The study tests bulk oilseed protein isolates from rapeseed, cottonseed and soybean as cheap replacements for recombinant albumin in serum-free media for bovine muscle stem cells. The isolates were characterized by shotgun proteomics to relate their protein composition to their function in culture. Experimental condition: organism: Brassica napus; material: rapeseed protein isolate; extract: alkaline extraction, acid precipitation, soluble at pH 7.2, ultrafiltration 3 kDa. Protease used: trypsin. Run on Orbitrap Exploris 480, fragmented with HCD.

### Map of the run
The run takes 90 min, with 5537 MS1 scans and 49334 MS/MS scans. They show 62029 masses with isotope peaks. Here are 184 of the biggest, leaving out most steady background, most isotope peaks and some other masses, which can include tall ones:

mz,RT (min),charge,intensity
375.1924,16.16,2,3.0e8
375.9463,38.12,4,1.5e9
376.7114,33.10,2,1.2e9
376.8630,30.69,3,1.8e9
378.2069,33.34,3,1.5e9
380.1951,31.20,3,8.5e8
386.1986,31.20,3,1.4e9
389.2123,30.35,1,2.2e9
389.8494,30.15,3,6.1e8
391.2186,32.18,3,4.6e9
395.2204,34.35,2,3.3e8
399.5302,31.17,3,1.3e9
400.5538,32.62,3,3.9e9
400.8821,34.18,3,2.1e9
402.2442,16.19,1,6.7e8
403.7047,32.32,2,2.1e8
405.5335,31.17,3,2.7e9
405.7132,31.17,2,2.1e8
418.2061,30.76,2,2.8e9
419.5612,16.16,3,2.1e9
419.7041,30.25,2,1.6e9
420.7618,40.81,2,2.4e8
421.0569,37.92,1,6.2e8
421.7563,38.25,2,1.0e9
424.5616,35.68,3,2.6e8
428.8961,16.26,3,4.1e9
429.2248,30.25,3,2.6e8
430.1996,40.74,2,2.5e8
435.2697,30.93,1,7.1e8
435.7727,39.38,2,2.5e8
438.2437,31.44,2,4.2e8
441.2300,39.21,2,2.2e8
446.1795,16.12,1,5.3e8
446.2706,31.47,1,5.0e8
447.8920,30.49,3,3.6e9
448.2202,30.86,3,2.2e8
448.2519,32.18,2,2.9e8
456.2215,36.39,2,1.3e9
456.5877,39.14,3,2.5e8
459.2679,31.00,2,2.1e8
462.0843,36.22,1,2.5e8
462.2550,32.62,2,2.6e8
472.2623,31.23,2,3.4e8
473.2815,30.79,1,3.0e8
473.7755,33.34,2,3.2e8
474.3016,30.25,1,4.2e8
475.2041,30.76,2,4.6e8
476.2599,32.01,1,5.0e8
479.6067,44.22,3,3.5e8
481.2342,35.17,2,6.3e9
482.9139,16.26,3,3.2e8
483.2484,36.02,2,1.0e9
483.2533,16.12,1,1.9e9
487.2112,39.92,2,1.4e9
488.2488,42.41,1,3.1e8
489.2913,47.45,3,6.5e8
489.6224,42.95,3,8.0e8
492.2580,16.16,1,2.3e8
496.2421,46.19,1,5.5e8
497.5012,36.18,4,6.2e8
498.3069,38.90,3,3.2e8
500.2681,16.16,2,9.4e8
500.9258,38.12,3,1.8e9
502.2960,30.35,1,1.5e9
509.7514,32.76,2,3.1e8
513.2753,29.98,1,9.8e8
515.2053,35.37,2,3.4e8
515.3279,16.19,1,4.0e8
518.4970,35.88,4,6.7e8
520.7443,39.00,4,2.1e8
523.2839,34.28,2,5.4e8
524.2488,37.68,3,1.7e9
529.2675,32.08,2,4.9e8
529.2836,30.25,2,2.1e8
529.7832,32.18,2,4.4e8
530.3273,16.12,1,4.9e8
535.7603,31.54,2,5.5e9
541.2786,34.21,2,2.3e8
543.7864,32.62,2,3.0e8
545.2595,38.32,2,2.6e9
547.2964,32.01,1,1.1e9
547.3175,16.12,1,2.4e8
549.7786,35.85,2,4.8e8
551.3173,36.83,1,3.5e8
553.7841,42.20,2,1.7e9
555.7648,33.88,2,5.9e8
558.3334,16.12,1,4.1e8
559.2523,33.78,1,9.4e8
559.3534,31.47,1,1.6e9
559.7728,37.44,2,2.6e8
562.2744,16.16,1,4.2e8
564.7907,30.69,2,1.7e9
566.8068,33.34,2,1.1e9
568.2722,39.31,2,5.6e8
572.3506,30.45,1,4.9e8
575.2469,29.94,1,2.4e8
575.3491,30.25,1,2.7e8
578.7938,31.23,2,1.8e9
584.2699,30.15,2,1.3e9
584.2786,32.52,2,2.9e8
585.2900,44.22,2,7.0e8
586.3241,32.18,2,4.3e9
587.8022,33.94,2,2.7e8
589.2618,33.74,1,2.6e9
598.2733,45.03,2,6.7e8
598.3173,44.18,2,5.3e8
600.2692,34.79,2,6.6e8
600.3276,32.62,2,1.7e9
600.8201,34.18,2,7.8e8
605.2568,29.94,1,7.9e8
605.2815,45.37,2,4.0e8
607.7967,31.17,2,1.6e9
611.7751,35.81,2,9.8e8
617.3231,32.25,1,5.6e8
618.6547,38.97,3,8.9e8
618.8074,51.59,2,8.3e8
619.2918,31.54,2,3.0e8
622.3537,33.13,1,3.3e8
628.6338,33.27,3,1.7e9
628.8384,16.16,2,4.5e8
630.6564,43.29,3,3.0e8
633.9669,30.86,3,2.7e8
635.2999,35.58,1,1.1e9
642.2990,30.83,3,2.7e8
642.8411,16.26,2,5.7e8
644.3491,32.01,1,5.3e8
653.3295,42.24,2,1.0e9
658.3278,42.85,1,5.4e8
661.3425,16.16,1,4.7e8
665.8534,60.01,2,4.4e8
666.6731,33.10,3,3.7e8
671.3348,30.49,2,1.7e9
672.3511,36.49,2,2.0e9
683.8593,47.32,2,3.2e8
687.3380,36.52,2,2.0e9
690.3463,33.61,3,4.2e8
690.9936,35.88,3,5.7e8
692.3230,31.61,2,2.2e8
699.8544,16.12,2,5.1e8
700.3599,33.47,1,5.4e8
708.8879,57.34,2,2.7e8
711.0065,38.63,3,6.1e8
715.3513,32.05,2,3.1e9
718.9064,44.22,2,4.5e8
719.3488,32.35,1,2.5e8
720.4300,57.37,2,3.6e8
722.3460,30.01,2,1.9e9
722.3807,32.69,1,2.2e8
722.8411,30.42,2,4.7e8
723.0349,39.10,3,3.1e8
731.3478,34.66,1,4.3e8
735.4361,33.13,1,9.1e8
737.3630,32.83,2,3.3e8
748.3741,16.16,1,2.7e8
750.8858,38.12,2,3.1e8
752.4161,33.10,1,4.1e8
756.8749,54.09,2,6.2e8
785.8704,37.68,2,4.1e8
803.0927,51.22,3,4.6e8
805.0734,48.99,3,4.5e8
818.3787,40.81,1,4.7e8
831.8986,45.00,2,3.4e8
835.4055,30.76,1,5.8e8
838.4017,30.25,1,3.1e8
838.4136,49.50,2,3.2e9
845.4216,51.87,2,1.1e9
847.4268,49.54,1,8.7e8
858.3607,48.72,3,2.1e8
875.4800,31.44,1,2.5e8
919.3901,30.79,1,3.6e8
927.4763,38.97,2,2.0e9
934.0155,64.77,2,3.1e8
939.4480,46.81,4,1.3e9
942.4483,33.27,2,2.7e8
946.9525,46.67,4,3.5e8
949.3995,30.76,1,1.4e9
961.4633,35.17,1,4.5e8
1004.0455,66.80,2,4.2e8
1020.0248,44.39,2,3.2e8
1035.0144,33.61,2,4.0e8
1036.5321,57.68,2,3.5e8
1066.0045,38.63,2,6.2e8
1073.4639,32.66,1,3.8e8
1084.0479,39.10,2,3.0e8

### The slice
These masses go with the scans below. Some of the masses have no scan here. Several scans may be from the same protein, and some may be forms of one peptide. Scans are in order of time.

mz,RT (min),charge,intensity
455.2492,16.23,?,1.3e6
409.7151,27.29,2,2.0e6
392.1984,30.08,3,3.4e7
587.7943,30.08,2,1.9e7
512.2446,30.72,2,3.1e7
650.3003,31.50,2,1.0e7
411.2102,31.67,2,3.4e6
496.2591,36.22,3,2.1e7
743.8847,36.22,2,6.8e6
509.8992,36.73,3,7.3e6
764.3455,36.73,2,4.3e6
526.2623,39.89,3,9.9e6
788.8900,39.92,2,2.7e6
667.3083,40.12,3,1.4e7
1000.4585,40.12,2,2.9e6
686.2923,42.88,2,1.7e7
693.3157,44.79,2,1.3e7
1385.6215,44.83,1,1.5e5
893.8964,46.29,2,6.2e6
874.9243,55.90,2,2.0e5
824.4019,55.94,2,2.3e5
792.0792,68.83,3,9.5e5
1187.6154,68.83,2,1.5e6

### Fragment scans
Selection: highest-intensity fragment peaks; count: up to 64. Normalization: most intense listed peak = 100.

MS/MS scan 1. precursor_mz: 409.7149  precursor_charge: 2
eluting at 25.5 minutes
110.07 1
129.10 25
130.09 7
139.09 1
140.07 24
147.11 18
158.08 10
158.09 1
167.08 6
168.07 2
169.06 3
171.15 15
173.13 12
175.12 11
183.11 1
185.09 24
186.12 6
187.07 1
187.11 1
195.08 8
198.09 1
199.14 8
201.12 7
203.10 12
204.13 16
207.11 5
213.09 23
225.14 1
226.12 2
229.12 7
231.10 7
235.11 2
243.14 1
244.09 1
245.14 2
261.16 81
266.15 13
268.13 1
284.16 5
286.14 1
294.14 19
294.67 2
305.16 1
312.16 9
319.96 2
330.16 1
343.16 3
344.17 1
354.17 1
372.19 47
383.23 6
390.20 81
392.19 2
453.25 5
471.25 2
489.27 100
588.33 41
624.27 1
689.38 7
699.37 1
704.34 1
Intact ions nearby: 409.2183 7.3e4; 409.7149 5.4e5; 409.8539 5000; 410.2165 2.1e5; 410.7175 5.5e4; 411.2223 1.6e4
Sequence: ETVVEGGK
Estimated confidence: near certain
Protein: hypothetical protein (DARMORV10_C04P69790.1, A0A816K7S8)
Marked peaks:
129.10  y1-H2O
130.09  y1-NH3
147.11  y1
169.06  internal EG-H2O
171.15  internal VV-CO
173.13  internal TV-CO
183.11  internal TV-H2O
186.12  y2-H2O
187.07  internal EG
187.11  y2-NH3
199.14  internal VV
201.12  internal TV
203.10  a2
204.13  y2
213.09  b2-H2O
229.12  internal VE
231.10  b2
243.14  y3-H2O
244.09  internal EGG
245.14  y5^2
261.16  y3
268.13  internal VEG-H2O
286.14  internal VEG
294.67  y6^2
312.16  b3-H2O
330.16  b3
343.16  internal VEGG
372.19  y4-H2O
390.20  y4
471.25  y5-H2O
489.27  y5
588.33  y6
689.38  y7

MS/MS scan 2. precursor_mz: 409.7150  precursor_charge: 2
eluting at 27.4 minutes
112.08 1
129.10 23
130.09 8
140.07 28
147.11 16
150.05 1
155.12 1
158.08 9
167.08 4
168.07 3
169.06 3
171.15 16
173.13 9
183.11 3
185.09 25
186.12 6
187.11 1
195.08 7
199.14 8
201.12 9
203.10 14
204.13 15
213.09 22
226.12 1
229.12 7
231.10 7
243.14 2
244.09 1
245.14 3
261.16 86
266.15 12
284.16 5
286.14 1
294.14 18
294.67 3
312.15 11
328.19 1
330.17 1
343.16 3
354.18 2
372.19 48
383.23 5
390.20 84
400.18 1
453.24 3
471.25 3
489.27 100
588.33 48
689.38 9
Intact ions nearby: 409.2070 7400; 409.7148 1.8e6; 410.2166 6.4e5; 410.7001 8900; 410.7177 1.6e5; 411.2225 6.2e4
Same precursor as scan 1, but 2 min later. The peaks in common include scan 1's y2, y3, y4, y5, y5^2, y6, y6^2 and y7.
Sequence: ETVVEGGK
Estimated confidence: near certain
Protein: hypothetical protein (DARMORV10_C04P69790.1, A0A816K7S8)
Marked peaks:
129.10  y1-H2O
130.09  y1-NH3
147.11  y1
171.15  internal VV-CO
173.13  internal TV-CO
183.11  internal TV-H2O
186.12  y2-H2O
187.11  y2-NH3
199.14  internal VV
201.12  internal TV
203.10  a2
204.13  y2
213.09  b2-H2O
229.12  internal VE
231.10  b2
243.14  y3-H2O
244.09  internal EGG
245.14  y5^2
261.16  y3
286.14  internal VEG
294.67  y6^2
312.15  b3-H2O
328.19  internal VVE
330.17  b3
343.16  internal VEGG
372.19  y4-H2O
390.20  y4
471.25  y5-H2O
489.27  y5
588.33  y6
689.38  y7

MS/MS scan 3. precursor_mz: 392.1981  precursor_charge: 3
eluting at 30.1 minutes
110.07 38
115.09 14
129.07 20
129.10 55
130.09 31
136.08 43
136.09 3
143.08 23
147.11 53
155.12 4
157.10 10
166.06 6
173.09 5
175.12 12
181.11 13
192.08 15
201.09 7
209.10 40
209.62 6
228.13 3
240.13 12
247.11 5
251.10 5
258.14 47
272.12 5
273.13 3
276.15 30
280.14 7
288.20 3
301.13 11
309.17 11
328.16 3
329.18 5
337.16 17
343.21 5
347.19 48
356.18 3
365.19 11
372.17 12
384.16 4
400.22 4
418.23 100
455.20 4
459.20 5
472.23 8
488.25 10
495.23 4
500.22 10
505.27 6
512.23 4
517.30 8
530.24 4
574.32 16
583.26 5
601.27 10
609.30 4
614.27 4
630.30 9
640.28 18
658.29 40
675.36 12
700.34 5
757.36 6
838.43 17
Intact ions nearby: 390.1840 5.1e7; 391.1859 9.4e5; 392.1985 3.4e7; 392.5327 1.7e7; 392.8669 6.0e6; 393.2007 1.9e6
Sequence: GAAHYTGVAAEK
Estimated confidence: near certain
Protein: hypothetical protein (DARMORV10_C04P69790.1, A0A816K7S8)
Marked peaks:
110.07  H immonium
115.09  internal AA-CO
129.07  b2
129.10  y1-H2O
130.09  y1-NH3
136.08  Y immonium
143.08  internal AA
147.11  y1
157.10  internal GV
173.09  internal AE-CO
181.11  internal AH-CO
201.09  internal AE
209.10  internal AH
209.62  y4^2
228.13  internal GVA
258.14  y2-H2O
272.12  internal AAE
273.13  internal HY-CO
276.15  y2
280.14  internal AAH
301.13  internal HY
309.17  a4
329.18  y3-H2O
337.16  b4
347.19  y3
372.17  internal AHY
400.22  y4-H2O
418.23  y4
459.20  internal HYTG
472.23  a5
488.25  y9^2
500.22  b5
517.30  y5
574.32  y6
583.26  b6-H2O
601.27  b6
630.30  a7
640.28  b7-H2O
658.29  b7
675.36  y7
757.36  b8
838.43  y8

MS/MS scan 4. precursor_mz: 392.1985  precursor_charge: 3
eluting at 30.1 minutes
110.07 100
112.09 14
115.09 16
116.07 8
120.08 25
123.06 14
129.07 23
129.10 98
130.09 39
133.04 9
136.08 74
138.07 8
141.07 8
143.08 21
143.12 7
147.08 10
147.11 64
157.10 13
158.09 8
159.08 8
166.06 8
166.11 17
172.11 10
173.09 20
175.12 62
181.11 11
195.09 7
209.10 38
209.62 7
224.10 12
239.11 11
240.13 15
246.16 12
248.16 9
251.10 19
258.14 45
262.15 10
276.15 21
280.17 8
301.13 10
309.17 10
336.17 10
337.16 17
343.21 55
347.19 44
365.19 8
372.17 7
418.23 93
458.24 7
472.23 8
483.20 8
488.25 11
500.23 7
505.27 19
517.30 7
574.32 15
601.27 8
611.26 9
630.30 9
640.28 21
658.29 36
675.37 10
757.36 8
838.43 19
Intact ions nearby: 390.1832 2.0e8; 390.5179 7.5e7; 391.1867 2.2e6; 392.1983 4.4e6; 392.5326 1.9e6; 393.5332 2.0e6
The same precursor as scan 3 and at about the same time. Recurring here: scan 3's y3, y4, y4^2, y5, y6, y7, y8 and y9^2.
Sequence: GAAHYTGVAAEK
Estimated confidence: near certain
Protein: hypothetical protein (DARMORV10_C04P69790.1, A0A816K7S8)
Marked peaks:
110.07  H immonium
115.09  internal AA-CO
129.07  b2
129.10  y1-H2O
130.09  y1-NH3
136.08  Y immonium
141.07  internal TG-H2O
143.08  internal AA
147.11  y1
157.10  internal GV
159.08  internal TG
172.11  a3
181.11  internal AH-CO
209.10  internal AH
209.62  y4^2
258.14  y2-H2O
276.15  y2
301.13  internal HY
309.17  a4
337.16  b4
347.19  y3
372.17  internal AHY
418.23  y4
472.23  a5
488.25  y9^2
500.23  b5
517.30  y5
574.32  y6
601.27  b6
630.30  a7
640.28  b7-H2O
658.29  b7
675.37  y7
757.36  b8
838.43  y8

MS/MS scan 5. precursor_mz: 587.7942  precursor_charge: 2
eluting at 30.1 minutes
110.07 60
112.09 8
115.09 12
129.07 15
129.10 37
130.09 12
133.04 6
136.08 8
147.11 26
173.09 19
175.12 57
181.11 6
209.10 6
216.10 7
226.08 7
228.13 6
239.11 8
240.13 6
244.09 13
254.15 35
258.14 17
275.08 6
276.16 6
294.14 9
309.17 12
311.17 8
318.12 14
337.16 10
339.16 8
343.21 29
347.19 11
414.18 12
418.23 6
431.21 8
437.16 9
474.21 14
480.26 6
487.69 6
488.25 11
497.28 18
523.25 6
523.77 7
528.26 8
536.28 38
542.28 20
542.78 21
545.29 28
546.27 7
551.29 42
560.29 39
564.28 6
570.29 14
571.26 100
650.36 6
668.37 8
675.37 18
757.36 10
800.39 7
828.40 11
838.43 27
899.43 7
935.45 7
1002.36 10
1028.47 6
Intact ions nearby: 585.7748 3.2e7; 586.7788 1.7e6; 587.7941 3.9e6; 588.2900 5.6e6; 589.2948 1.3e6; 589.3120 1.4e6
The same neutral mass as scan 4, in a different charge state and at about the same time. The peaks in common include scan 4's b8, y1, y2, y3, y4, y7, y8 and y9^2.
Sequence: GAAHYTGVAAEK
Estimated confidence: near certain
Protein: hypothetical protein (DARMORV10_C04P69790.1, A0A816K7S8)
Marked peaks:
110.07  H immonium
129.07  b2
129.10  y1-H2O
130.09  y1-NH3
136.08  Y immonium
147.11  y1
228.13  internal GVA
258.14  y2-H2O
276.16  y2
309.17  a4
337.16  b4
347.19  y3
418.23  y4
488.25  y9^2
523.77  y10^2
675.37  y7
757.36  b8
828.40  b9
838.43  y8
899.43  b10
1028.47  b11

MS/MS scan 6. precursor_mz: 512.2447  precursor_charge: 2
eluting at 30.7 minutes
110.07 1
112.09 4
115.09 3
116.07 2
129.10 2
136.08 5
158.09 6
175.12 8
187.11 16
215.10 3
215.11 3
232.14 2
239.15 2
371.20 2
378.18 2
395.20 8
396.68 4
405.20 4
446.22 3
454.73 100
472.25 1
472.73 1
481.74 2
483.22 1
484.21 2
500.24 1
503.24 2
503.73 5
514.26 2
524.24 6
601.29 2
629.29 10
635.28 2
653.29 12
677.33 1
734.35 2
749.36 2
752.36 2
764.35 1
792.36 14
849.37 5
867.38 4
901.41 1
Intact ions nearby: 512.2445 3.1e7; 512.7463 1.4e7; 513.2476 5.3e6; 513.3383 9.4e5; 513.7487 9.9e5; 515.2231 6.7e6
Sequence: DVREEYGR
Estimated confidence: near certain
Protein: hypothetical protein (DARMORV10_C04P69790.1, A0A816K7S8)
Marked peaks:
112.09  R-NH3 immonium
136.08  Y immonium
158.09  y1-NH3
175.12  y1
187.11  a2
215.10  b2
215.11  y2-NH3
232.14  y2
371.20  b3
378.18  y3-NH3
395.20  y3
405.20  y6^2
446.22  y7-NH3^2
454.73  y7^2
472.25  a4
483.22  b4-NH3
500.24  b4
503.24  parent-H2O^2
503.73  parent-NH3^2
514.26  internal VREE
524.24  y4
601.29  a5
629.29  b5
635.28  y5-H2O
653.29  y5
849.37  b7

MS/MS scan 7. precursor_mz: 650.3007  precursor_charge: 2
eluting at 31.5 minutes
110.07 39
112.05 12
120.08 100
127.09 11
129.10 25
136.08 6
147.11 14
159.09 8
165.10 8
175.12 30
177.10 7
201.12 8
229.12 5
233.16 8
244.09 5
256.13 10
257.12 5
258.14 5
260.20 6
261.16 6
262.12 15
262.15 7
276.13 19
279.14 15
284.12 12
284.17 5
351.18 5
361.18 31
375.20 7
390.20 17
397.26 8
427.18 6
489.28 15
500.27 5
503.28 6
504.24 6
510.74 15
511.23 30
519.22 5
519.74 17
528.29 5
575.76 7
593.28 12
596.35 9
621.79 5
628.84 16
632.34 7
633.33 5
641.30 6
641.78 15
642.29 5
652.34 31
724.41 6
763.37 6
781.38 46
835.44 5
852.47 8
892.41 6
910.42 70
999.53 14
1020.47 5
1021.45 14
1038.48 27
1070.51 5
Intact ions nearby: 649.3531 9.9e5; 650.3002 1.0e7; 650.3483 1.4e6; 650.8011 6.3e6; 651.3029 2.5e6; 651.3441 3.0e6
Sequence: GGFQEEYKGER
Estimated confidence: near certain
Protein: hypothetical protein (DARMORV10_C04P69790.1, A0A816K7S8)
Marked peaks:
120.08  F immonium
136.08  Y immonium
175.12  y1
262.12  b3
276.13  internal FQ
361.18  y3
489.28  y4
510.74  y8-H2O^2
511.23  y8-NH3^2
519.22  b5
519.74  y8^2
593.28  y9^2
621.79  y10^2
641.30  parent-H2O^2
652.34  y5
763.37  y6-H2O
781.38  y6
892.41  y7-H2O
910.42  y7
1020.47  y8-H2O
1021.45  y8-NH3
1038.48  y8

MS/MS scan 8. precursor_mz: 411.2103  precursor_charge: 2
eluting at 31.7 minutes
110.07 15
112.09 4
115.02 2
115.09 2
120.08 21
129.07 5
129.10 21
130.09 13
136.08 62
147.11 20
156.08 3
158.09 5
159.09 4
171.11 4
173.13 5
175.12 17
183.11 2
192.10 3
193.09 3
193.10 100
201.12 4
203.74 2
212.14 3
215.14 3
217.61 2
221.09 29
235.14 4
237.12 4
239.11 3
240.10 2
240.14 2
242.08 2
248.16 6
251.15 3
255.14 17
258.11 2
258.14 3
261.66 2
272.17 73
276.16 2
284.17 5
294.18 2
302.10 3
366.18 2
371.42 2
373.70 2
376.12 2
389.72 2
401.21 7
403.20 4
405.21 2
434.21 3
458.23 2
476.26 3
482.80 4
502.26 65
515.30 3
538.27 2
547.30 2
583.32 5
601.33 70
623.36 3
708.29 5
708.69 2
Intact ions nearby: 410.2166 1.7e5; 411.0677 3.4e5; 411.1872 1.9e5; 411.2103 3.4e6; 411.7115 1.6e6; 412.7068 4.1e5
Sequence: GYVTEPR
Estimated confidence: very likely
Protein: hypothetical protein (DARMORV10_C04P69790.1, A0A816K7S8)
Marked peaks:
112.09  R-NH3 immonium
136.08  Y immonium
158.09  y1-NH3
173.13  internal VT-CO
175.12  y1
183.11  internal VT-H2O
193.10  a2
201.12  internal VT
221.09  b2
255.14  y2-NH3
272.17  y2
373.70  y6-H2O^2
401.21  y3
403.20  b4-H2O
502.26  y4
583.32  y5-H2O
601.33  y5

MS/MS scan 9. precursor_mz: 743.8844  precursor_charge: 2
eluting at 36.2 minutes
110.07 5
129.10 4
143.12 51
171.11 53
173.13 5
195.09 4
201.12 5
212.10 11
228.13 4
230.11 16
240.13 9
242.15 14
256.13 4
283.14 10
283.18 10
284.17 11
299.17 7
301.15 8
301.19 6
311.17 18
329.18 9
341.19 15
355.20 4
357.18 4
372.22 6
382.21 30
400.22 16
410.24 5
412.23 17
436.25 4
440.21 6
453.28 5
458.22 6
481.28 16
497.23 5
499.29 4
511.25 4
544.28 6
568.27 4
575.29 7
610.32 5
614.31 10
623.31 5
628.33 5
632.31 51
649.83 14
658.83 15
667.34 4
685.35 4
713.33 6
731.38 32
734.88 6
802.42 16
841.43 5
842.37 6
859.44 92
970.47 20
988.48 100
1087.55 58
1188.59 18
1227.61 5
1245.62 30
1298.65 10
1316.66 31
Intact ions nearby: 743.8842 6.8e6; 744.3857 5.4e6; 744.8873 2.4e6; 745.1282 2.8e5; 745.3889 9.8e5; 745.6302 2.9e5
Sequence: AVAGTVEGAVGYAGHK
Estimated confidence: near certain
Protein: hypothetical protein (DARMORV10_C04P69790.1, A0A816K7S8)
Marked peaks:
110.07  H immonium
129.10  y1-H2O
143.12  a2
171.11  b2
173.13  internal TV-CO
195.09  internal GH
201.12  internal TV
212.10  internal AGT-H2O
228.13  internal VAG
230.11  internal AGT
242.15  b3
284.17  y2
299.17  b4
329.18  internal VAGT
341.19  y3
357.18  internal VEGA
372.22  a5
382.21  b5-H2O
400.22  b5
412.23  y4
481.28  b6-H2O
499.29  b6
544.28  y11^2
575.29  y5
610.32  b7-H2O
614.31  y13-H2O^2
623.31  y13^2
628.33  b7
632.31  y6
649.83  y14-H2O^2
658.83  y14^2
667.34  b8-H2O
685.35  b8
731.38  y7
734.88  parent-H2O^2
802.42  y8
859.44  y9
970.47  y10-H2O
988.48  y10
1087.55  y11
1188.59  y12
1227.61  y13-H2O
1245.62  y13
1298.65  y14-H2O
1316.66  y14

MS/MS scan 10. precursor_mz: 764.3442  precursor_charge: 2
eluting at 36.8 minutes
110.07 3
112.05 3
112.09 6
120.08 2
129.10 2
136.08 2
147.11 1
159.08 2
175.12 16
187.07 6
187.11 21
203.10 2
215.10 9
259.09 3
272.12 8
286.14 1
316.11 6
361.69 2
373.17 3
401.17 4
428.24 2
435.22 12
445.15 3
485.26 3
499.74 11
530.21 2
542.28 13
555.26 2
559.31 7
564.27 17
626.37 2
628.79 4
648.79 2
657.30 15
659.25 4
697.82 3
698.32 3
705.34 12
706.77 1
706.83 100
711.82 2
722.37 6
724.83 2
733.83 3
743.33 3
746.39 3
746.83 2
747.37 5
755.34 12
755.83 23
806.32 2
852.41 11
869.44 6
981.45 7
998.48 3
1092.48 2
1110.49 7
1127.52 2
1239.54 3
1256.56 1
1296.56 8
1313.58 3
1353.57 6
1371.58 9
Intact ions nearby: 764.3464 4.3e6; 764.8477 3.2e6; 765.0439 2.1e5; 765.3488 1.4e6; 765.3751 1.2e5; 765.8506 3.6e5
Sequence: DVGEEEFYGGGGRR
Estimated confidence: near certain
Protein: hypothetical protein (DARMORV10_C04P69790.1, A0A816K7S8)
Marked peaks:
112.09  R-NH3 immonium
120.08  F immonium
136.08  Y immonium
159.08  internal GE-CO
175.12  y1
187.07  internal GE
187.11  a2
215.10  b2
259.09  internal EE
272.12  b3
286.14  internal VGE
316.11  internal GEE
361.69  y7^2
373.17  a4
401.17  b4
428.24  y4-NH3
435.22  y8^2
445.15  internal GEEE
485.26  y5-NH3
499.74  y9^2
530.21  b5
542.28  y6-NH3
555.26  y10-H2O^2
559.31  y6
564.27  y10^2
628.79  y11^2
648.79  y12-NH3^2
657.30  y12^2
659.25  b6
697.82  y13-H2O^2
698.32  y13-NH3^2
705.34  y7-NH3
706.83  y13^2
722.37  y7
755.34  parent-H2O^2
755.83  parent-NH3^2
806.32  b7
852.41  y8-NH3
869.44  y8
981.45  y9-NH3
998.48  y9
1110.49  y10-NH3
1127.52  y10
1239.54  y11-NH3
1256.56  y11
1296.56  y12-NH3
1313.58  y12
1353.57  b13

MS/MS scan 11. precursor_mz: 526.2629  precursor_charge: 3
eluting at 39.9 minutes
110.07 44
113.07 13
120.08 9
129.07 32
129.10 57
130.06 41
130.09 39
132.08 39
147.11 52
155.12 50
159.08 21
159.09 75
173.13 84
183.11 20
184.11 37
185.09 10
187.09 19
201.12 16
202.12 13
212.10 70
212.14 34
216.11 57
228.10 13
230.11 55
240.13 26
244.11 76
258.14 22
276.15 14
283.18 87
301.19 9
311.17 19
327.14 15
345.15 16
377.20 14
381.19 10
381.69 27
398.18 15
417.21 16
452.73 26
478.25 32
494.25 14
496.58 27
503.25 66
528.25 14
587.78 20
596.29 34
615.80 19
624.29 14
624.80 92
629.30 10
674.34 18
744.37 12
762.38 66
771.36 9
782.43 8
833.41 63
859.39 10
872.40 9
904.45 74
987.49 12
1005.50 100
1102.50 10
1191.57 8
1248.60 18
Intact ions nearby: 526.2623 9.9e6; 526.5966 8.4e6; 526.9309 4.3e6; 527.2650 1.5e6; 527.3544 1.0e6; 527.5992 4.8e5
Sequence: AGTVGWTAAHFTTEK
Estimated confidence: near certain
Protein: hypothetical protein (DARMORV10_C04P69790.1, A0A816K7S8)
Marked peaks:
110.07  H immonium
120.08  F immonium
129.07  b2
129.10  y1-H2O
130.09  y1-NH3
147.11  y1
159.08  internal GT
159.09  W immonium
173.13  internal TV-CO
183.11  internal TV-H2O
201.12  internal TV
202.12  a3
212.10  b3-H2O
216.11  internal GW-CO
230.11  b3
244.11  internal GW
258.14  y2-H2O
276.15  y2
311.17  b4-H2O
327.14  internal GWT-H2O
345.15  internal GWT
377.20  y3
381.19  internal TAAH
381.69  y6^2
417.21  y7^2
452.73  y8^2
478.25  y4
494.25  y9-H2O^2
503.25  y9^2
587.78  y10-NH3^2
596.29  y10^2
615.80  y11-H2O^2
624.80  y11^2
674.34  y12^2
744.37  b8
762.38  y6
833.41  y7
904.45  y8
987.49  y9-H2O
1005.50  y9
1191.57  y10
1248.60  y11

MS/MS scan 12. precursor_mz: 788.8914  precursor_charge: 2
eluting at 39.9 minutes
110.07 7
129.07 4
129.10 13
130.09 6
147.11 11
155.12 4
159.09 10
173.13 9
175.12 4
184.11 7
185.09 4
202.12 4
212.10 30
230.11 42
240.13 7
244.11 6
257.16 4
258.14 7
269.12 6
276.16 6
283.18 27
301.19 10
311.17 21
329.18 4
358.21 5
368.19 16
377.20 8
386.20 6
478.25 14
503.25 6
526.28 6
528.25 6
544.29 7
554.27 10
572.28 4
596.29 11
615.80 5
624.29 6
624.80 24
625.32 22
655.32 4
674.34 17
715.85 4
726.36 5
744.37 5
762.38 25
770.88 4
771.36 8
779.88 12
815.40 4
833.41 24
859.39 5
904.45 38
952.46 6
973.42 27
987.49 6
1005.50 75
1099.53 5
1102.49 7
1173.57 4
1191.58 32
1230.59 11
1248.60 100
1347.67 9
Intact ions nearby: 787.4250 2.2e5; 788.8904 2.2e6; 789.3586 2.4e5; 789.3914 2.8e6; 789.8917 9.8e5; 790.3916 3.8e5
Same neutral mass as scan 11, at another charge and at about the same time. Shared peaks include that scan's y8, y9, y9^2, y10, y10^2, y11, y11^2 and y12^2.
Sequence: AGTVGWTAAHFTTEK
Estimated confidence: near certain
Protein: hypothetical protein (DARMORV10_C04P69790.1, A0A816K7S8)
Marked peaks:
110.07  H immonium
129.07  b2
129.10  y1-H2O
130.09  y1-NH3
147.11  y1
159.09  W immonium
202.12  a3
212.10  b3-H2O
230.11  b3
244.11  internal GW
258.14  y2-H2O
276.16  y2
301.19  a4
311.17  b4-H2O
329.18  b4
358.21  a5
368.19  b5-H2O
377.20  y3
386.20  b5
478.25  y4
503.25  y9^2
544.29  a6
554.27  b6-H2O
572.28  b6
596.29  y10^2
615.80  y11-H2O^2
624.80  y11^2
625.32  y5
655.32  b7-H2O
674.34  y12^2
715.85  y13-H2O^2
726.36  b8-H2O
744.37  b8
762.38  y6
779.88  parent-H2O^2
815.40  b9
833.41  y7
904.45  y8
952.46  b10
987.49  y9-H2O
1005.50  y9
1099.53  b11
1173.57  y10-H2O
1191.58  y10
1230.59  y11-H2O
1248.60  y11
1347.67  y12

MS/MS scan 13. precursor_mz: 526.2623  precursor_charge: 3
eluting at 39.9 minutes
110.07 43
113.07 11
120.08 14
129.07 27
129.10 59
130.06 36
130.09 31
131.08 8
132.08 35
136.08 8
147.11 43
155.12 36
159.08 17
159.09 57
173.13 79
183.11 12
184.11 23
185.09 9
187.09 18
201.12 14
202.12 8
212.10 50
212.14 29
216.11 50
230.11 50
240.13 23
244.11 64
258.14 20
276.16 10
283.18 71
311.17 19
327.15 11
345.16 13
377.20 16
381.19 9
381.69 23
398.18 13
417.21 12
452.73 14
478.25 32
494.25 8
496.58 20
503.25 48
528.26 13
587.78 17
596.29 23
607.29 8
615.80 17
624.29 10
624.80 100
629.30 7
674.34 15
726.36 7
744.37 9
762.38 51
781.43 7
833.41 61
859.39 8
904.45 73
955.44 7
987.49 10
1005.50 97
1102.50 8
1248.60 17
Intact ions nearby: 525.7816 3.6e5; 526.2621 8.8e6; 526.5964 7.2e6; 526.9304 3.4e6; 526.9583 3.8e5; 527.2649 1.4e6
Same precursor as scan 11 and at about the same time. The peaks in common include scan 11's y8, y8^2, y9, y9^2, y10^2, y11, y11^2 and y12^2.
Sequence: AGTVGWTAAHFTTEK
Estimated confidence: near certain
Protein: hypothetical protein (DARMORV10_C04P69790.1, A0A816K7S8)
Marked peaks:
110.07  H immonium
120.08  F immonium
129.07  b2
129.10  y1-H2O
130.09  y1-NH3
131.08  internal GT-CO
147.11  y1
159.08  internal GT
159.09  W immonium
173.13  internal TV-CO
183.11  internal TV-H2O
201.12  internal TV
202.12  a3
212.10  b3-H2O
216.11  internal GW-CO
230.11  b3
244.11  internal GW
258.14  y2-H2O
276.16  y2
311.17  b4-H2O
327.15  internal GWT-H2O
345.16  internal GWT
377.20  y3
381.19  internal TAAH
381.69  y6^2
417.21  y7^2
452.73  y8^2
478.25  y4
494.25  y9-H2O^2
503.25  y9^2
587.78  y10-NH3^2
596.29  y10^2
615.80  y11-H2O^2
624.80  y11^2
674.34  y12^2
726.36  b8-H2O
744.37  b8
762.38  y6
833.41  y7
904.45  y8
987.49  y9-H2O
1005.50  y9
1248.60  y11

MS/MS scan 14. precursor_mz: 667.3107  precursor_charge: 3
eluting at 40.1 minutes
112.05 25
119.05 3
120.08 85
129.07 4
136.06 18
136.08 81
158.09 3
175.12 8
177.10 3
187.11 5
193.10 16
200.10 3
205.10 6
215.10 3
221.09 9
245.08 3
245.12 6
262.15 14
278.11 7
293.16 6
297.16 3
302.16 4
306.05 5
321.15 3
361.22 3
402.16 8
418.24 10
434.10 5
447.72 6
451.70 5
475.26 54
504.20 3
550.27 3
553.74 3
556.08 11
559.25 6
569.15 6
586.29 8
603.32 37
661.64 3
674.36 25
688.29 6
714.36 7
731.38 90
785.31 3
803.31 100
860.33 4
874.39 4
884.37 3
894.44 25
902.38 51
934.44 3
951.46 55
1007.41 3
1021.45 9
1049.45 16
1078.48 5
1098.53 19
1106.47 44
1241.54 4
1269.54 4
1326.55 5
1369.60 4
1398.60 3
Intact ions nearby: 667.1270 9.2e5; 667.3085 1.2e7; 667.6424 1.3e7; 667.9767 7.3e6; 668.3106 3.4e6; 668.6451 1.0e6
Sequence: GRESEEDVFGYGAQGGVSR
Estimated confidence: near certain
Protein: hypothetical protein (DARMORV10_C04P69790.1, A0A816K7S8)
Marked peaks:
120.08  F immonium
129.07  internal GA
136.08  Y immonium
158.09  y1-NH3
175.12  y1
177.10  internal FG-CO
187.11  internal VS
193.10  internal GY-CO
200.10  internal AQ
205.10  internal FG
215.10  internal DV
221.09  internal GY
245.08  internal ED
245.12  y2-NH3
262.15  y2
278.11  internal GYG
293.16  y6-H2O^2
302.16  y6^2
361.22  y3
402.16  b7^2
418.24  y4
447.72  y9^2
451.70  b8^2
475.26  y5
553.74  b10^2
559.25  b5
586.29  y6-NH3
603.32  y6
674.36  y7
688.29  b6
714.36  y8-NH3
731.38  y8
785.31  b7-H2O
803.31  b7
874.39  a8
884.37  b8-H2O
894.44  y9
902.38  b8
934.44  y10-NH3
951.46  y10
1021.45  a9
1049.45  b9
1078.48  a10
1098.53  y11
1106.47  b10
1241.54  a11
1269.54  b11
1326.55  b12

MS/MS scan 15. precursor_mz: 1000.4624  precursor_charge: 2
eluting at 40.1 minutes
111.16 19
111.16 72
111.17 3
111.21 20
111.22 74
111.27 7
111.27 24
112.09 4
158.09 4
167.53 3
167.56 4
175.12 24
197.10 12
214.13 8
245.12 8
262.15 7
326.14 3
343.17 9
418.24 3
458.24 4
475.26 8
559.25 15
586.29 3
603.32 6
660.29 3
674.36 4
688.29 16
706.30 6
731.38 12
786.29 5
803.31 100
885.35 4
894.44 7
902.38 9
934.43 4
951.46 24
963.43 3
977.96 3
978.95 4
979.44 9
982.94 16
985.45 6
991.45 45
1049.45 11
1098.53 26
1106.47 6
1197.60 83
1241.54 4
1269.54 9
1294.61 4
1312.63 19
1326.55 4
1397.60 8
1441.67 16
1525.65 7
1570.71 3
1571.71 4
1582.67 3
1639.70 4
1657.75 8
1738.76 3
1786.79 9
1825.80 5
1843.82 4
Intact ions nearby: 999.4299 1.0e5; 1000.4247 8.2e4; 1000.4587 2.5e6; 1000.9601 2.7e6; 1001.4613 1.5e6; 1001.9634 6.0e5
Same neutral mass as scan 14, in a different charge state and at about the same time. Shared peaks include that scan's y4, y5, y6, y7, y8, y9, y10 and y11.
Sequence: GRESEEDVFGYGAQGGVSR
Estimated confidence: near certain
Protein: hypothetical protein (DARMORV10_C04P69790.1, A0A816K7S8)
Marked peaks:
112.09  R-NH3 immonium
158.09  y1-NH3
175.12  y1
197.10  b2-NH3
214.13  b2
245.12  y2-NH3
262.15  y2
326.14  b3-NH3
343.17  b3
418.24  y4
458.24  y5-NH3
475.26  y5
559.25  b5
586.29  y6-NH3
603.32  y6
660.29  a6
674.36  y7
688.29  b6
731.38  y8
786.29  b7-NH3
803.31  b7
885.35  b8-NH3
894.44  y9
902.38  b8
934.43  y10-NH3
951.46  y10
963.43  y18-NH3^2
991.45  parent-H2O^2
1049.45  b9
1098.53  y11
1106.47  b10
1197.60  y12
1241.54  a11
1269.54  b11
1294.61  y13-H2O
1312.63  y13
1326.55  b12
1397.60  b13
1441.67  y14
1525.65  b14
1570.71  y15
1571.71  y15 isotope
1582.67  b15
1639.70  b16
1657.75  y16
1738.76  b17
1786.79  y17
1825.80  b18

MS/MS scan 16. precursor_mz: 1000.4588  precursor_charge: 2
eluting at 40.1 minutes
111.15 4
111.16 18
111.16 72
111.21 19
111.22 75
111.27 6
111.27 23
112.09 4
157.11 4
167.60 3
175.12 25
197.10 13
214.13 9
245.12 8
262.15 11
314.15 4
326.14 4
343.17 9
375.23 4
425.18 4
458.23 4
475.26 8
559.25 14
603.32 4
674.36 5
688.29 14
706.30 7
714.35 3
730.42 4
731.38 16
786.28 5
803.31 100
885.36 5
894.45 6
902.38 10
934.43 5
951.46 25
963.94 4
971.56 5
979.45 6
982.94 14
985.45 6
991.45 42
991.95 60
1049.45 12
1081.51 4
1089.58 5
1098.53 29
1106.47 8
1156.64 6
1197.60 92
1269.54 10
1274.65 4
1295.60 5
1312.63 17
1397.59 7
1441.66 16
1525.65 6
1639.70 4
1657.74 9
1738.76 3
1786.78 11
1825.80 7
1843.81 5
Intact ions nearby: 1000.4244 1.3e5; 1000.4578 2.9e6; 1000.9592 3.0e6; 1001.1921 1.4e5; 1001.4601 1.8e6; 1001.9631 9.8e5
Same precursor as scan 15 and at about the same time. Recurring here: scan 15's y9, y10, y11, y12, y13, y14, y16 and y17.
Sequence: GRESEEDVFGYGAQGGVSR
Estimated confidence: near certain
Protein: hypothetical protein (DARMORV10_C04P69790.1, A0A816K7S8)
Marked peaks:
112.09  R-NH3 immonium
157.11  y1-H2O
175.12  y1
197.10  b2-NH3
214.13  b2
245.12  y2-NH3
262.15  y2
314.15  internal GAQG
326.14  b3-NH3
343.17  b3
458.23  y5-NH3
475.26  y5
559.25  b5
603.32  y6
674.36  y7
688.29  b6
714.35  y8-NH3
731.38  y8
786.28  b7-NH3
803.31  b7
885.36  b8-NH3
894.45  y9
902.38  b8
934.43  y10-NH3
951.46  y10
991.45  parent-H2O^2
991.95  parent-NH3^2
1049.45  b9
1081.51  y11-NH3
1098.53  y11
1106.47  b10
1197.60  y12
1269.54  b11
1295.60  y13-NH3
1312.63  y13
1397.59  b13
1441.66  y14
1525.65  b14
1639.70  b16
1657.74  y16
1738.76  b17
1786.78  y17
1825.80  b18

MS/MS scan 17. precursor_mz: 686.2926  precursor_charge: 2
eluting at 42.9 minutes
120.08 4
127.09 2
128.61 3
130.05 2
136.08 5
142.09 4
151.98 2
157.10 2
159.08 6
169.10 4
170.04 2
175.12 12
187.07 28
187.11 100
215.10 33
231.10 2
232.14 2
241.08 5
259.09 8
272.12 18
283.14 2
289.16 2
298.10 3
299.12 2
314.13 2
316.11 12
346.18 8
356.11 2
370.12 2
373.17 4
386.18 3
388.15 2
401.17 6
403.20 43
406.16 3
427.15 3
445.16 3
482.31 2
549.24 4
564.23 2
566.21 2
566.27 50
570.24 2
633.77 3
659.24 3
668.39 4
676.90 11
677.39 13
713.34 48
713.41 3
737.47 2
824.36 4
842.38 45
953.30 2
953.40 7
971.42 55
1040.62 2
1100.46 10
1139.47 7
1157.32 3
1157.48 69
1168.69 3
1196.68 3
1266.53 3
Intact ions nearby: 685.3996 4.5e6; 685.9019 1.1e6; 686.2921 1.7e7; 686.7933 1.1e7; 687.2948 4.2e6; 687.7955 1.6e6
Against scan 10, this peptide measures about 156.10 Da lighter. Recurring here: scan 10's b2, b3, b4, b6 and y1. Shifted by that mass: scan 10's y6 to 403.20 (y5 here), y7 to 566.27 (y6 here), y8 to 713.34 (y7 here), y9 to 842.38 (y8 here), y10 to 971.42 (y9 here).
Sequence: DVGEEEFYGGGGR
Estimated confidence: near certain
Protein: hypothetical protein (DARMORV10_C04P69790.1, A0A816K7S8)
Marked peaks:
120.08  F immonium
136.08  Y immonium
157.10  internal VG
159.08  internal GE-CO
175.12  y1
187.07  internal GE
187.11  a2
215.10  b2
231.10  internal EE-CO
232.14  y2
241.08  internal EE-H2O
259.09  internal EE
272.12  b3
289.16  y3
298.10  internal GEE-H2O
316.11  internal GEE
346.18  y4
373.17  a4
386.18  y5-NH3
388.15  internal EEF-H2O
401.17  b4
403.20  y5
406.16  internal EEF
445.16  internal GEEE
549.24  y6-NH3
566.27  y6
570.24  y11-H2O^2
659.24  b6
713.34  y7
824.36  y8-H2O
842.38  y8
953.40  y9-H2O
971.42  y9
1100.46  y10
1139.47  y11-H2O
1157.48  y11

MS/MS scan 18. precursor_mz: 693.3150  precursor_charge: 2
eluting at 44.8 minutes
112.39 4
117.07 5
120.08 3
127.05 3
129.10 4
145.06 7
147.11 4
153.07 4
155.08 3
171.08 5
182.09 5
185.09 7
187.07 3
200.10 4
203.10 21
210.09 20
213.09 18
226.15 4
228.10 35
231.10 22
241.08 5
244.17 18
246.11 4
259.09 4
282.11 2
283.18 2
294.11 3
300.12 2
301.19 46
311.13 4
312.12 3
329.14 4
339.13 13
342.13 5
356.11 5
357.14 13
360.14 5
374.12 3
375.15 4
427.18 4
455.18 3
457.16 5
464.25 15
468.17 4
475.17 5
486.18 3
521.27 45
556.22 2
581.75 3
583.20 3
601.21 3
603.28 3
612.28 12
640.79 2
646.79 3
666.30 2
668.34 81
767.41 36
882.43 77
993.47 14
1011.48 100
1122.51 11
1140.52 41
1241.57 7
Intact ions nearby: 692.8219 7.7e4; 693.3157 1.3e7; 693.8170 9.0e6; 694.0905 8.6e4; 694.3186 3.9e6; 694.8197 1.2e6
Sequence: GSTEEDVFGYGPK
Estimated confidence: near certain
Protein: hypothetical protein (DARMORV10_C04P69790.1, A0A816K7S8)
Marked peaks:
117.07  a2
120.08  F immonium
127.05  b2-H2O
129.10  y1-H2O
145.06  b2
147.11  y1
155.08  internal GP
203.10  internal TE-CO
213.09  internal TE-H2O
226.15  y2-H2O
228.10  b3-H2O
231.10  internal TE
241.08  internal EE-H2O
244.17  y2
246.11  b3
259.09  internal EE
283.18  y3-H2O
301.19  y3
342.13  internal TEE-H2O
356.11  internal EED-H2O
357.14  b4-H2O
360.14  internal TEE
374.12  internal EED
375.15  b4
464.25  y4
475.17  internal TEED
486.18  b5-H2O
521.27  y5
601.21  b6-H2O
612.28  y11-H2O^2
668.34  y6
767.41  y7
882.43  y8
993.47  y9-H2O
1011.48  y9
1122.51  y10-H2O
1140.52  y10
1241.57  y11

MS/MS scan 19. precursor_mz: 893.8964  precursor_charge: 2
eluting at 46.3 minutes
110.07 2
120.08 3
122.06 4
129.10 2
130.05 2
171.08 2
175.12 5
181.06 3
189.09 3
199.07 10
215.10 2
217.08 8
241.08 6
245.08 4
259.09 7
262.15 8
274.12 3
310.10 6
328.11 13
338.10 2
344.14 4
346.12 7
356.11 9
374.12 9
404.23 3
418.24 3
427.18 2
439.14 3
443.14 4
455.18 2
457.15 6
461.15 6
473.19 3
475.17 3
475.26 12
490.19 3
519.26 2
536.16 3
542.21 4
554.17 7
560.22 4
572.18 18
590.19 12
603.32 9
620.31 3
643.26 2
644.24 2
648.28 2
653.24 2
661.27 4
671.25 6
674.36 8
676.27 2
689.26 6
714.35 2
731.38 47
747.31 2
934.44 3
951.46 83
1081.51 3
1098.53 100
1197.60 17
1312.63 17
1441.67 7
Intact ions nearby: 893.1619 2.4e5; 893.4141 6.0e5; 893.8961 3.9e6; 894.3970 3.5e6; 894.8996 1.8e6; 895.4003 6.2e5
Against scan 16, this peptide measures about 213.12 Da lighter. Shared peaks include that scan's y6, y7, y8, y10, y11, y12, y13 and y14. Moved by the same mass: that scan's b5 to 346.12 (b3 here), b6 to 475.17 (b4 here), b7 to 590.19 (b5 here), b8 to 689.26 (b6 here).
Sequence: ESEEDVFGYGAQGGVSR
Estimated confidence: near certain
Protein: hypothetical protein (DARMORV10_C04P69790.1, A0A816K7S8)
Marked peaks:
120.08  F immonium
175.12  y1
189.09  a2
199.07  b2-H2O
215.10  internal DV
217.08  b2
241.08  internal EE-H2O
245.08  internal ED
259.09  internal EE
262.15  y2
328.11  b3-H2O
344.14  internal EDV
346.12  b3
356.11  internal EED-H2O
374.12  internal EED
418.24  y4
457.15  b4-H2O
461.15  internal SEED
473.19  internal EEDV
475.17  b4
475.26  y5
572.18  b5-H2O
590.19  b5
603.32  y6
661.27  a6
671.25  b6-H2O
674.36  y7
689.26  b6
714.35  y8-NH3
731.38  y8
934.44  y10-NH3
951.46  y10
1081.51  y11-NH3
1098.53  y11
1197.60  y12
1312.63  y13
1441.67  y14

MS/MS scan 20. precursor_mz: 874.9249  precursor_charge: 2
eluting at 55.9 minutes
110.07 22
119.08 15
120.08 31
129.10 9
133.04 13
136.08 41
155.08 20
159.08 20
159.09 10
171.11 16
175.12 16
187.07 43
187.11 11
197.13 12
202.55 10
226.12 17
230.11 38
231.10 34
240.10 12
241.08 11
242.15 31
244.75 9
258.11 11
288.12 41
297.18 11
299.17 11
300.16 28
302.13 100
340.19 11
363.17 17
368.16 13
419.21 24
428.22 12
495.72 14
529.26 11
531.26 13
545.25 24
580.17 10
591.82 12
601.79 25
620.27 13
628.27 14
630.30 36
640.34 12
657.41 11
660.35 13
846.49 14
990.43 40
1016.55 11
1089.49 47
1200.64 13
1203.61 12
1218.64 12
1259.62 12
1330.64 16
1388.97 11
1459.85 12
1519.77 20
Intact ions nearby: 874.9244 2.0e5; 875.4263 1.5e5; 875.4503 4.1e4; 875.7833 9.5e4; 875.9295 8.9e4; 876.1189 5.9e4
Sequence: YAQEQGAGAGGVLGAIGET
Estimated confidence: very likely
Protein: hypothetical protein (DARMORV10_C04P69790.1, A0A816K7S8)
Marked peaks:
136.08  Y immonium
231.10  y2-H2O
242.15  internal LGA
288.12  y3-H2O
299.17  internal GAIG
300.16  internal IGE
363.17  b3
419.21  y4
529.26  y6-H2O
620.27  b5
660.35  y7
990.43  b11
1089.49  b12
1330.64  b15

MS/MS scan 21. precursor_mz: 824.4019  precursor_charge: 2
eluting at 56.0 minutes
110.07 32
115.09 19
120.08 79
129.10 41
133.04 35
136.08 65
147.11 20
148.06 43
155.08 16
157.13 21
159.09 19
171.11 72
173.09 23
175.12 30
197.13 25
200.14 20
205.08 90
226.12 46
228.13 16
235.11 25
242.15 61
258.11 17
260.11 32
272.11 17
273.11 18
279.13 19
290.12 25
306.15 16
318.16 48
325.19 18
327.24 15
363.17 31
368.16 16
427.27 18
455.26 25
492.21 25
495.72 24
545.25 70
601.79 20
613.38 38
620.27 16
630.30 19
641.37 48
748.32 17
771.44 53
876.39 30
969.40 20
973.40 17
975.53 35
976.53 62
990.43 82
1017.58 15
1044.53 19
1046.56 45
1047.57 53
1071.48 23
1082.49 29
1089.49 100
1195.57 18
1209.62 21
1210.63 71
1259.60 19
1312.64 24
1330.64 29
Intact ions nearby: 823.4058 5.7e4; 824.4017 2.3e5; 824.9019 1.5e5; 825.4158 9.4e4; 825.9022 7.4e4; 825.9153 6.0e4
Against scan 20, the neutral mass is about 101.05 Da lighter. The peaks in common include that scan's b3, b5, b11, b12 and b15. Shifted by that mass: that scan's y4 to 318.16 (y3 here).
Sequence: YAQEQGAGAGGVLGAIGE
Estimated confidence: near certain
Protein: hypothetical protein (DARMORV10_C04P69790.1, A0A816K7S8)
Marked peaks:
136.08  Y immonium
148.06  y1
205.08  y2
235.11  b2
242.15  internal LGA
318.16  y3
363.17  b3
492.21  b4
620.27  b5
748.32  b7
876.39  b9
973.40  b11-NH3
990.43  b11
1071.48  b12-H2O
1089.49  b12
1259.60  b14
1312.64  b15-H2O
1330.64  b15

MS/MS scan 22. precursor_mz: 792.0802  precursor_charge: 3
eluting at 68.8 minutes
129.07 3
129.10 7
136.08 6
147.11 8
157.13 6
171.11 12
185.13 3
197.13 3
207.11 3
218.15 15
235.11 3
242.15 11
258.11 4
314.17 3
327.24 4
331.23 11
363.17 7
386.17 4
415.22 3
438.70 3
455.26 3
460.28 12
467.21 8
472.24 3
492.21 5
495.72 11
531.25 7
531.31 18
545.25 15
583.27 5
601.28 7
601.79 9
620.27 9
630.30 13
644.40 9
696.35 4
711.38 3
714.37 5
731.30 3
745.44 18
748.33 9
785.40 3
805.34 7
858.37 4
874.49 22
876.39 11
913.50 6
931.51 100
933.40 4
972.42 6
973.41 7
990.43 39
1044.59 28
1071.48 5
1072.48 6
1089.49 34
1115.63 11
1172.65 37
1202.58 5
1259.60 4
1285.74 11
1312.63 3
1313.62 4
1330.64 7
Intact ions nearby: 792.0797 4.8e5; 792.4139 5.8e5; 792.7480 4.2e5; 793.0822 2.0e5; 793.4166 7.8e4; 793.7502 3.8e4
Against scan 20, the neutral mass is about 625.38 Da heavier. Recurring here: that scan's b3, b5, b11, b12 and b15. Shifted by that mass: scan 20's y4 to 1044.59 (y10 here), y7 to 1285.74 (y13 here).
Sequence: YAQEQGAGAGGVLGAIGETIAEIAK
Estimated confidence: near certain
Protein: hypothetical protein (DARMORV10_C04P69790.1, A0A816K7S8)
Marked peaks:
129.07  internal GA
129.10  y1-H2O
136.08  Y immonium
147.11  y1
157.13  internal AI-CO
171.11  internal LG
185.13  internal AI
207.11  a2
218.15  y2
235.11  b2
242.15  internal LGA
258.11  internal QE
314.17  internal IAE
331.23  y3
363.17  b3
386.17  internal QEQ
415.22  internal ETIA
460.28  y4
492.21  b4
531.31  y5
620.27  b5
644.40  y6
731.30  b7-NH3
745.44  y7
748.33  b7
805.34  b8
858.37  b9-H2O
874.49  y8
876.39  b9
913.50  y9-H2O
931.51  y9
933.40  b10
972.42  b11-H2O
973.41  b11-H2O isotope
990.43  b11
1044.59  y10
1071.48  b12-H2O
1072.48  b12-H2O isotope
1089.49  b12
1115.63  y11
1172.65  y12
1202.58  b13
1259.60  b14
1285.74  y13
1312.63  b15-H2O
1313.62  b15-NH3
1330.64  b15

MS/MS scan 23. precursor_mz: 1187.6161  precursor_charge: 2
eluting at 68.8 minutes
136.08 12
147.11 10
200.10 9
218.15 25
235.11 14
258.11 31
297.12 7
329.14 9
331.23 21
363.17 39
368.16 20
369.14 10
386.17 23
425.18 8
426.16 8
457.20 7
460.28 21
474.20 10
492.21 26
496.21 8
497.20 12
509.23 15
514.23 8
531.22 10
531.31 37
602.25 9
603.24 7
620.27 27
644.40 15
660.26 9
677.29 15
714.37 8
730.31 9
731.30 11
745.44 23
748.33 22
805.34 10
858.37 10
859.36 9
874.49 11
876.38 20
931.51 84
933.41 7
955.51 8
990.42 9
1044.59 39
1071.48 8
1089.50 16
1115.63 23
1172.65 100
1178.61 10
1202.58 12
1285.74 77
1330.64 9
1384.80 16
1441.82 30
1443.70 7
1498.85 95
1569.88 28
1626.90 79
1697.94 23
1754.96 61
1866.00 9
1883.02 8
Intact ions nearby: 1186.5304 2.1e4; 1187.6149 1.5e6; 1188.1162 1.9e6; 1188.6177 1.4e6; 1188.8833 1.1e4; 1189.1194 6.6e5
Same neutral mass as scan 22, in a different charge state and at about the same time. The peaks in common include scan 22's y6, y7, y8, y9, y10, y11, y12 and y13.
Sequence: YAQEQGAGAGGVLGAIGETIAEIAK
Estimated confidence: near certain
Protein: hypothetical protein (DARMORV10_C04P69790.1, A0A816K7S8)
Marked peaks:
136.08  Y immonium
147.11  y1
200.10  internal AQ
218.15  y2
235.11  b2
258.11  internal QE
329.14  internal AQE
331.23  y3
363.17  b3
368.16  internal QEQ-H2O
386.17  internal QEQ
457.20  internal AQEQ
460.28  y4
474.20  b4-H2O
492.21  b4
531.31  y5
602.25  b5-H2O
603.24  b5-NH3
620.27  b5
644.40  y6
660.26  b6-NH3
677.29  b6
730.31  b7-H2O
731.30  b7-NH3
745.44  y7
748.33  b7
805.34  b8
858.37  b9-H2O
859.36  b9-NH3
874.49  y8
876.38  b9
931.51  y9
933.41  b10
990.42  b11
1044.59  y10
1071.48  b12-H2O
1089.50  b12
1115.63  y11
1172.65  y12
1178.61  parent-H2O^2
1202.58  b13
1285.74  y13
1330.64  b15
1384.80  y14
1441.82  y15
1498.85  y16
1569.88  y17
1626.90  y18
1697.94  y19
1754.96  y20
1866.00  y21-NH3
1883.02  y21

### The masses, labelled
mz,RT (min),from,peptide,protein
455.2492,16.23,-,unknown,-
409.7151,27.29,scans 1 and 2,ETVVEGGK,hypothetical protein (A0A816K7S8)
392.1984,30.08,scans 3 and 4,GAAHYTGVAAEK,hypothetical protein (A0A816K7S8)
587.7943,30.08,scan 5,GAAHYTGVAAEK,hypothetical protein (A0A816K7S8)
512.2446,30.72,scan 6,DVREEYGR,hypothetical protein (A0A816K7S8)
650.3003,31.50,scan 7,GGFQEEYKGER,hypothetical protein (A0A816K7S8)
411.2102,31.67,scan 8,GYVTEPR,hypothetical protein (A0A816K7S8)
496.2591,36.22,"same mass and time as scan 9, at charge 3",AVAGTVEGAVGYAGHK,hypothetical protein (A0A816K7S8)
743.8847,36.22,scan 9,AVAGTVEGAVGYAGHK,hypothetical protein (A0A816K7S8)
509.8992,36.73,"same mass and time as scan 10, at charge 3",DVGEEEFYGGGGRR,hypothetical protein (A0A816K7S8)
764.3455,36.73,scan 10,DVGEEEFYGGGGRR,hypothetical protein (A0A816K7S8)
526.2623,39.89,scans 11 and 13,AGTVGWTAAHFTTEK,hypothetical protein (A0A816K7S8)
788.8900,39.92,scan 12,AGTVGWTAAHFTTEK,hypothetical protein (A0A816K7S8)
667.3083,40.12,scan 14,GRESEEDVFGYGAQGGVSR,hypothetical protein (A0A816K7S8)
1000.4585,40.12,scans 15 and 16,GRESEEDVFGYGAQGGVSR,hypothetical protein (A0A816K7S8)
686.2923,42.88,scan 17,DVGEEEFYGGGGR,hypothetical protein (A0A816K7S8)
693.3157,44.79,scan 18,GSTEEDVFGYGPK,hypothetical protein (A0A816K7S8)
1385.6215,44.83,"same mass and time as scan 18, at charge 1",GSTEEDVFGYGPK,hypothetical protein (A0A816K7S8)
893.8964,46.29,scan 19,ESEEDVFGYGAQGGVSR,hypothetical protein (A0A816K7S8)
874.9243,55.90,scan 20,YAQEQGAGAGGVLGAIGET,hypothetical protein (A0A816K7S8)
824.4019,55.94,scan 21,YAQEQGAGAGGVLGAIGE,hypothetical protein (A0A816K7S8)
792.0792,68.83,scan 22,YAQEQGAGAGGVLGAIGETIAEIAK,hypothetical protein (A0A816K7S8)
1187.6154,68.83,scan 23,YAQEQGAGAGGVLGAIGETIAEIAK,hypothetical protein (A0A816K7S8)

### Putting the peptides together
- Scans 1, 2, 3, 4, 5, 6, 7, 8, 9, 10, 11, 12, 13, 14, 15, 16, 17, 18, 19, 20, 21, 22 and 23: 15 peptides of hypothetical protein (DARMORV10_C04P69790.1, A0A816K7S8). These scans cover residues 490-524, 531-546, 598-628, 637-677 and 681-705 of its 735 residues.